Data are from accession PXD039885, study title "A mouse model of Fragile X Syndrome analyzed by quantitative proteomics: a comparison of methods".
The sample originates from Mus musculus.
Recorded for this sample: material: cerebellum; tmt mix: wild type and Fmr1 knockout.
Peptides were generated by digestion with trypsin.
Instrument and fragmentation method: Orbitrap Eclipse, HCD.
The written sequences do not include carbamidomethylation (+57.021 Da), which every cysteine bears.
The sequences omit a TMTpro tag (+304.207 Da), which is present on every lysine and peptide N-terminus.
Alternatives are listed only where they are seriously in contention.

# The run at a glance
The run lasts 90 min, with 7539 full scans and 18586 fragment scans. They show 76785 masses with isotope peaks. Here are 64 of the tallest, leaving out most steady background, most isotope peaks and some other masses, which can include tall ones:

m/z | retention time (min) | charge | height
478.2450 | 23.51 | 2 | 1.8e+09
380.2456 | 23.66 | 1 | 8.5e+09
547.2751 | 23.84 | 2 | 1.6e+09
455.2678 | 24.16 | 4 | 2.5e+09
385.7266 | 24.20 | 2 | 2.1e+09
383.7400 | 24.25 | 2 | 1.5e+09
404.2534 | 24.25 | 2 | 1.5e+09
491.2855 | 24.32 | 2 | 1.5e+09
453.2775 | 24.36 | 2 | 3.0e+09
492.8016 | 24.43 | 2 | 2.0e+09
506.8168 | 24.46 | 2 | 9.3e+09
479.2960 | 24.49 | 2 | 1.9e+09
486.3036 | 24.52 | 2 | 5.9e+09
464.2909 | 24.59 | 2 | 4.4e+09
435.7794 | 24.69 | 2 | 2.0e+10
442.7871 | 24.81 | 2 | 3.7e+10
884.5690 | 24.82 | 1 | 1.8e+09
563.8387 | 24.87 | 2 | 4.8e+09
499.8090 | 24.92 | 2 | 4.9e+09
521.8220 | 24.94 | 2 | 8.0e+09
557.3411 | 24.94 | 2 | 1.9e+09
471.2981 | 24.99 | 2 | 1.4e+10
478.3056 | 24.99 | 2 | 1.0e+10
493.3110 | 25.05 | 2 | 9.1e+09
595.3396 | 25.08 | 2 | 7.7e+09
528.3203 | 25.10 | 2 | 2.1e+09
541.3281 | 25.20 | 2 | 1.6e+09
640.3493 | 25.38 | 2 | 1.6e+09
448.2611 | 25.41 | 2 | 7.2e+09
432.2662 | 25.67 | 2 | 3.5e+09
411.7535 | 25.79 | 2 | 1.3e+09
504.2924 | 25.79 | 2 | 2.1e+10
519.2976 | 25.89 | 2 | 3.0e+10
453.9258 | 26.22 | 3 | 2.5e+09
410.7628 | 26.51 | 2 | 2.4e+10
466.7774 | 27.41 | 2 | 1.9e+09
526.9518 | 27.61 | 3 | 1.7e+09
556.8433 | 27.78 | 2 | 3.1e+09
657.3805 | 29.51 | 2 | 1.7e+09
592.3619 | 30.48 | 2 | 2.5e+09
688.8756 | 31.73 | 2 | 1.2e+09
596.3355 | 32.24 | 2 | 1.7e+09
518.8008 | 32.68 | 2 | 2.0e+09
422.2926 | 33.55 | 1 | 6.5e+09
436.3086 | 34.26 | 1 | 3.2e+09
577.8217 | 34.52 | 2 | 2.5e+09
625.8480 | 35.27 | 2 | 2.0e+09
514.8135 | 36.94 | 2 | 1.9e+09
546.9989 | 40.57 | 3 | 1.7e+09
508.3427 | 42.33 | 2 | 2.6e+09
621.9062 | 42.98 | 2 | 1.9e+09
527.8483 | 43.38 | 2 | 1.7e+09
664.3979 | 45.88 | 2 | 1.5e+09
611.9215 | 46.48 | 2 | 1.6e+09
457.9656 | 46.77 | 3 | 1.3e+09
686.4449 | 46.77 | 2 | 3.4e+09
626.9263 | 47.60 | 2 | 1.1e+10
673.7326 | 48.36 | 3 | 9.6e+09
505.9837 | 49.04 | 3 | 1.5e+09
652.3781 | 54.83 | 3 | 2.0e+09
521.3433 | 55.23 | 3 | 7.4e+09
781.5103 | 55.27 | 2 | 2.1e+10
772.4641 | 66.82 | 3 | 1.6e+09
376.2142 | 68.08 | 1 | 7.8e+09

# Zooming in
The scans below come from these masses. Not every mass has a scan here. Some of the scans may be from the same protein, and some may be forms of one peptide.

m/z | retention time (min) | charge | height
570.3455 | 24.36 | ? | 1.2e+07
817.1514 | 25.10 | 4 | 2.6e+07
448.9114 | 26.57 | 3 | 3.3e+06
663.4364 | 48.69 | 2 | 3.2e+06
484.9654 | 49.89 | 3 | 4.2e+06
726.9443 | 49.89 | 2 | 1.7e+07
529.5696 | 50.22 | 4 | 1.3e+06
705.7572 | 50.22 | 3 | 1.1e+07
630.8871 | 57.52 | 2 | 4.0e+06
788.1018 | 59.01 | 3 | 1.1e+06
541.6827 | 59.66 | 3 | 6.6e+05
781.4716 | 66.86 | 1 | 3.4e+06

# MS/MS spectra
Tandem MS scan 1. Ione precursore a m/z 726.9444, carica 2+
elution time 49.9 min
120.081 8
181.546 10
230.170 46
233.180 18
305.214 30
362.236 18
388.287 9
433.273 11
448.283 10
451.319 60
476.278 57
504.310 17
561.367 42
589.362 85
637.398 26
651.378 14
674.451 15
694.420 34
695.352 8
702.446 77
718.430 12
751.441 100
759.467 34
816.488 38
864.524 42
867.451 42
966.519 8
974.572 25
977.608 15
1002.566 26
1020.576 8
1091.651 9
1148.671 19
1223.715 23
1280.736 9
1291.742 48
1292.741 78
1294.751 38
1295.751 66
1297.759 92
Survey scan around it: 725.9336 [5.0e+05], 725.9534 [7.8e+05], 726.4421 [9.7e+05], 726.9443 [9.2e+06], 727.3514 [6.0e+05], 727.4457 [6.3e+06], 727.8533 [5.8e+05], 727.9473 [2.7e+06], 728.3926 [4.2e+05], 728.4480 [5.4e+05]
Assigned peaks: 451.319 (y1), 637.398 (y2), 694.420 (y3), 751.441 (y4), 864.524 (y5), 977.608 (y6), 1091.651 (y7), 362.236 (b1), 476.278 (b2), 589.362 (b3), 702.446 (b4), 759.467 (b5), 816.488 (b6), 1002.566 (b7), 448.283 (a2), 561.367 (a3), 674.451 (a4), 974.572 (a7), 718.430 (precursor-NH3²⁺), 305.214 (intact tag)
Putative peptide: GNLLGGWK (confidence 99%)
Source protein: Cerebellin-3 (Cbln3, Q9JHG0)

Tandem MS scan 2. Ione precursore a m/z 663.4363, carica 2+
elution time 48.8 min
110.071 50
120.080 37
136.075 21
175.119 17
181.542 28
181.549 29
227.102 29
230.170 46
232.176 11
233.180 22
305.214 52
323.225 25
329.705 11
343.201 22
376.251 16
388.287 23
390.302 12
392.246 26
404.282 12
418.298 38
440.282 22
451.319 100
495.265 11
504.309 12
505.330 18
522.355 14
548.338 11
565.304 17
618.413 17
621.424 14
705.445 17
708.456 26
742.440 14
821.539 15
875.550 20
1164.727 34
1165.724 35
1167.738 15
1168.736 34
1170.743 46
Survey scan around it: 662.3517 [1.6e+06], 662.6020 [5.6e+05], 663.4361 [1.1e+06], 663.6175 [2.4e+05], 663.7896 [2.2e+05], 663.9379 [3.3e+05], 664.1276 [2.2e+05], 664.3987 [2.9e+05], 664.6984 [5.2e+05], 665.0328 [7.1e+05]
Assigned peaks: 451.319 (y1), 621.424 (y3), 708.456 (y4), 821.539 (y5), 392.246 (b1), 505.330 (b2), 618.413 (b3), 705.445 (b4), 875.550 (b6), 305.214 (intact tag)
Putative peptide: SLLSGLK (confidence 70%)
Source protein: NACHT domain- and WD repeat-containing protein 1 (Nwd1, A6H603) (or a close relative), if the peptide is right

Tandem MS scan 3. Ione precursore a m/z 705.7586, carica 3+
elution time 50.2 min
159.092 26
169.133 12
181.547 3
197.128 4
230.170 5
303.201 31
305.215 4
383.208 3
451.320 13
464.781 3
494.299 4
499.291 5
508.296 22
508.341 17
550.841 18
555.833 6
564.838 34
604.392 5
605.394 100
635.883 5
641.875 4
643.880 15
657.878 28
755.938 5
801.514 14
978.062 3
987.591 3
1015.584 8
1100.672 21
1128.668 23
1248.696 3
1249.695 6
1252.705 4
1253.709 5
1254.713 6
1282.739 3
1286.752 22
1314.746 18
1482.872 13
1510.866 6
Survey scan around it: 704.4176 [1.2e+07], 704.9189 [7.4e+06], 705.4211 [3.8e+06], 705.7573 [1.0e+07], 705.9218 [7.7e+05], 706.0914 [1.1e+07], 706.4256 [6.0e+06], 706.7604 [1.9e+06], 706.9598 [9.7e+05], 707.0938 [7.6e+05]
Assigned peaks: 451.320 (y1), 508.341 (y2), 605.394 (y3), 303.201 (y3²⁺), 801.514 (y5), 987.591 (y6), 494.299 (y6²⁺), 1100.672 (y7), 550.841 (y7²⁺), 464.781 (b6²⁺), 1015.584 (b7), 508.296 (b7²⁺), 1128.668 (b8), 564.838 (b8²⁺), 1314.746 (b9), 657.878 (b9²⁺), 1510.866 (b11), 755.938 (b11²⁺), 499.291 (b7-H2O²⁺), 555.833 (b8-H2O²⁺), 1286.752 (a9), 1482.872 (a11), 169.133 (internal PV-CO), 197.128 (internal PV), 383.208 (internal WPV), 159.092 (imm W), 305.215 (intact tag)
Putative peptide: DRGPVVSLWPVPGK (confidence 99%)
Source protein: Glycerophosphocholine cholinephosphodiesterase ENPP6 (Enpp6, Q8BGN3)

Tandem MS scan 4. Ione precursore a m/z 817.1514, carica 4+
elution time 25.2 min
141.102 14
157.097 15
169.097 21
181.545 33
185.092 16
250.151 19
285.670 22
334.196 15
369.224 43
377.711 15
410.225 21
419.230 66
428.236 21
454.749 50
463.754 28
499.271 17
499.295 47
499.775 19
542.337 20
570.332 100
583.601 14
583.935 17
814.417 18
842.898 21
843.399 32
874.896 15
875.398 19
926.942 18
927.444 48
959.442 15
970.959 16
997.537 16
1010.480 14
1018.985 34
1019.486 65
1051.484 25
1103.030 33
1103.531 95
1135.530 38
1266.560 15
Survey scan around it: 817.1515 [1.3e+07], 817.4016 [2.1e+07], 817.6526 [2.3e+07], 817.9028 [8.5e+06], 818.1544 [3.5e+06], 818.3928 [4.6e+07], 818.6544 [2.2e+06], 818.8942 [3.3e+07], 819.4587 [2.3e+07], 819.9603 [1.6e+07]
Assigned peaks: 814.417 (y6), 874.896 (y15²⁺), 583.601 (y15³⁺), 499.295 (b2), 250.151 (b2²⁺), 570.332 (b3), 285.670 (b3²⁺), 334.196 (b4²⁺), 377.711 (b5²⁺), 428.236 (b6²⁺), 463.754 (b7²⁺), 997.537 (b8), 499.271 (b8²⁺), 842.898 (y15-CH4SO²⁺), 419.230 (b6-H2O²⁺), 454.749 (b7-H2O²⁺), 542.337 (a3), 141.102 (internal AP-CO), 157.097 (internal PS-CO), 169.097 (internal AP), 185.092 (internal PS), 499.775 (b8²⁺ 13C), 583.935 (y15³⁺ 13C), 843.399 (y15-CH4SO²⁺ 13C), 875.398 (y15²⁺ 13C)
Putative peptide: GHAPSTAAPAPSPAPM(+15.99)SSSVQSDEERQPR (confidence 90%)
Source protein: Transmembrane protein 163 (Tmem163, Q8C996)

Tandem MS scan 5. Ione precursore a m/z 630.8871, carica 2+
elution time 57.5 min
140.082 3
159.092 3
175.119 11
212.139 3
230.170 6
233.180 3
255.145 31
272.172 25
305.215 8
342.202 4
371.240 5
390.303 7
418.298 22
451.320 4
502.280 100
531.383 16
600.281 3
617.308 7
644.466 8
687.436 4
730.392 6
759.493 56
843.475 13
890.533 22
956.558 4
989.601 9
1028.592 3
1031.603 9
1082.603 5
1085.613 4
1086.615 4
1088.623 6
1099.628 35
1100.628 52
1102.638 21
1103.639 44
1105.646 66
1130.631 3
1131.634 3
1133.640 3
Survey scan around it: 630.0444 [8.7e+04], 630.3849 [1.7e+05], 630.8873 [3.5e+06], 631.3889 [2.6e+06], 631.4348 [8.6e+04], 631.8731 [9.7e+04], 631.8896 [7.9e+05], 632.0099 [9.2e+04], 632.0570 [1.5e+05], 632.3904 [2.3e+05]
Assigned peaks: 175.119 (y1), 272.172 (y2), 371.240 (y3), 502.280 (y4), 617.308 (y5), 730.392 (y6), 843.475 (y7), 418.298 (b1), 531.383 (b2), 644.466 (b3), 759.493 (b4), 890.533 (b5), 989.601 (b6), 255.145 (y2-NH3), 600.281 (y5-NH3), 390.303 (a1), 342.202 (internal LID), 305.215 (intact tag)
Putative peptide: LLIDMVPR (confidence 99%)
Source protein: Transmembrane protein 163 (Tmem163, Q8C996)

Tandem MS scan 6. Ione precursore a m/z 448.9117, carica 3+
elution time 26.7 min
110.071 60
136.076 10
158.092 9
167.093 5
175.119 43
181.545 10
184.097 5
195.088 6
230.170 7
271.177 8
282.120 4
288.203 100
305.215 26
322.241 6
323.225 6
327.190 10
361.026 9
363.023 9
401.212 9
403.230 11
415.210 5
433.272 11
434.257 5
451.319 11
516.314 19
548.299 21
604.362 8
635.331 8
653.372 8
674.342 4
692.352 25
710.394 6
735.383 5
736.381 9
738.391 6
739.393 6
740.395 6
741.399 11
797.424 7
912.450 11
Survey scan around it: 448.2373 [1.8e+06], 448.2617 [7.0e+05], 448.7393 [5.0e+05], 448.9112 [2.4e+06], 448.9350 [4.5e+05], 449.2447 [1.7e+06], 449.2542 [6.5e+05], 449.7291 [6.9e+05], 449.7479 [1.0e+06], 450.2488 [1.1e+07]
Assigned peaks: 175.119 (y1), 288.203 (y2), 403.230 (y3), 516.314 (y4), 653.372 (y5), 327.190 (y5²⁺), 710.394 (y6), 797.424 (y7), 912.450 (y8), 433.272 (b1), 548.299 (b2), 635.331 (b3), 692.352 (b4), 415.210 (b5²⁺), 158.092 (y1-NH3), 271.177 (y2-NH3), 674.342 (b4-H2O), 167.093 (internal GH-CO), 195.088 (internal GH), 282.120 (internal SGH), 110.071 (imm H), 305.215 (intact tag)
Putative peptide: QDSGHLDLR (confidence 99%)
Source protein: N(6)-adenosine-methyltransferase catalytic subunit METTL3 (Mettl3, Q8C3P7)

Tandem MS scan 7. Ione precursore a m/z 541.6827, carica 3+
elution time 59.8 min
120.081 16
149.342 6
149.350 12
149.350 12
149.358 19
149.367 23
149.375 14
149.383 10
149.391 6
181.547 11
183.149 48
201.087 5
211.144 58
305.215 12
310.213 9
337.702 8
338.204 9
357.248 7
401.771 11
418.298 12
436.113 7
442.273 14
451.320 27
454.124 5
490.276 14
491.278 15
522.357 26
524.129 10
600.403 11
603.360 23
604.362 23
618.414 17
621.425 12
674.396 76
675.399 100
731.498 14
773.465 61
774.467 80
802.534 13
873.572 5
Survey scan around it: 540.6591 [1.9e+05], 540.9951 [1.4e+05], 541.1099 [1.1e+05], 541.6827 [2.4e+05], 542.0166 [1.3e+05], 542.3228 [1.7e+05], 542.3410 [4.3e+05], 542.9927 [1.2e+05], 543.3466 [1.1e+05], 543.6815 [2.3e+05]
Assigned peaks: 451.320 (y1), 522.357 (y2), 621.425 (y3), 418.298 (b1), 618.414 (b3), 731.498 (b4), 802.534 (b5), 873.572 (b6), 600.403 (b3-H2O), 305.215 (intact tag)
Putative peptide: ILSLAAEVAK (confidence 99%)
Source protein: IQ calmodulin-binding motif-containing protein 1 (Iqcb1, Q8BP00)

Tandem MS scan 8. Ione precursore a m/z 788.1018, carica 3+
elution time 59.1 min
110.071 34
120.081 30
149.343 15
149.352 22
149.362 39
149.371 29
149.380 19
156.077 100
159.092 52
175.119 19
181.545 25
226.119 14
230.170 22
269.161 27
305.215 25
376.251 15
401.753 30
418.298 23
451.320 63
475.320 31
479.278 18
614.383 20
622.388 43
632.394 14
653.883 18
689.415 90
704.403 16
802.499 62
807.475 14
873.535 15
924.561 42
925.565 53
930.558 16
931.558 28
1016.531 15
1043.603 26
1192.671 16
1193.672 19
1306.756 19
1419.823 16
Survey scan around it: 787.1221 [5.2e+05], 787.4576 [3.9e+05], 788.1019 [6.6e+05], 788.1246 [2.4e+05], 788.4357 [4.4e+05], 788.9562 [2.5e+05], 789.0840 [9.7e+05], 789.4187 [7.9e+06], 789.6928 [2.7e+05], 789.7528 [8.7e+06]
Assigned peaks: 451.320 (y1), 614.383 (y2), 1016.531 (y6), 418.298 (b1), 632.394 (b3), 689.415 (b4), 802.499 (b5), 873.535 (b6), 1043.603 (b8-H2O), 159.092 (imm W), 305.215 (intact tag)
Putative peptide: LVDGLATSWVNSSNYK (confidence 99%)
Source protein: CLIP-associating protein 1 (Clasp1, Q80TV8)

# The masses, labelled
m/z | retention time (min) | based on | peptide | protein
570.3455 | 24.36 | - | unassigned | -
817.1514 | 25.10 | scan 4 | GHAPSTAAPAPSPAPM(+15.99)SSSVQSDEERQPR | Tmem163
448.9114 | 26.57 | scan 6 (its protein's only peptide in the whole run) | QDSGHLDLR | Mettl3 (rests on one peptide)
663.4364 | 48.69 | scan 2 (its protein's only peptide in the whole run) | SLLSGLK (uncertain) | Nwd1 (or a close relative), if the peptide is right (rests on one peptide)
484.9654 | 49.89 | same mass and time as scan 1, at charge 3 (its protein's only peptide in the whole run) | GNLLGGWK | Cbln3 (rests on one peptide)
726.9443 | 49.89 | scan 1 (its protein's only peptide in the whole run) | GNLLGGWK | Cbln3 (rests on one peptide)
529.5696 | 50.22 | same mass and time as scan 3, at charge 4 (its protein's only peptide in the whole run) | DRGPVVSLWPVPGK | Enpp6 (rests on one peptide)
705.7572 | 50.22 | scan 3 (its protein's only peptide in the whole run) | DRGPVVSLWPVPGK | Enpp6 (rests on one peptide)
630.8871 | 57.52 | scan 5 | LLIDMVPR | Tmem163
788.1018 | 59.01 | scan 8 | LVDGLATSWVNSSNYK | Clasp1
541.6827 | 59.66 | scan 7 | ILSLAAEVAK | Iqcb1
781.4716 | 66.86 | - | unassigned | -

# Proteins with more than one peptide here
- Scans 4 and 5: 2 peptides of Transmembrane protein 163 (Tmem163, Q8C996). These scans cover residues 24-52 and 270-277 of its 288 residues.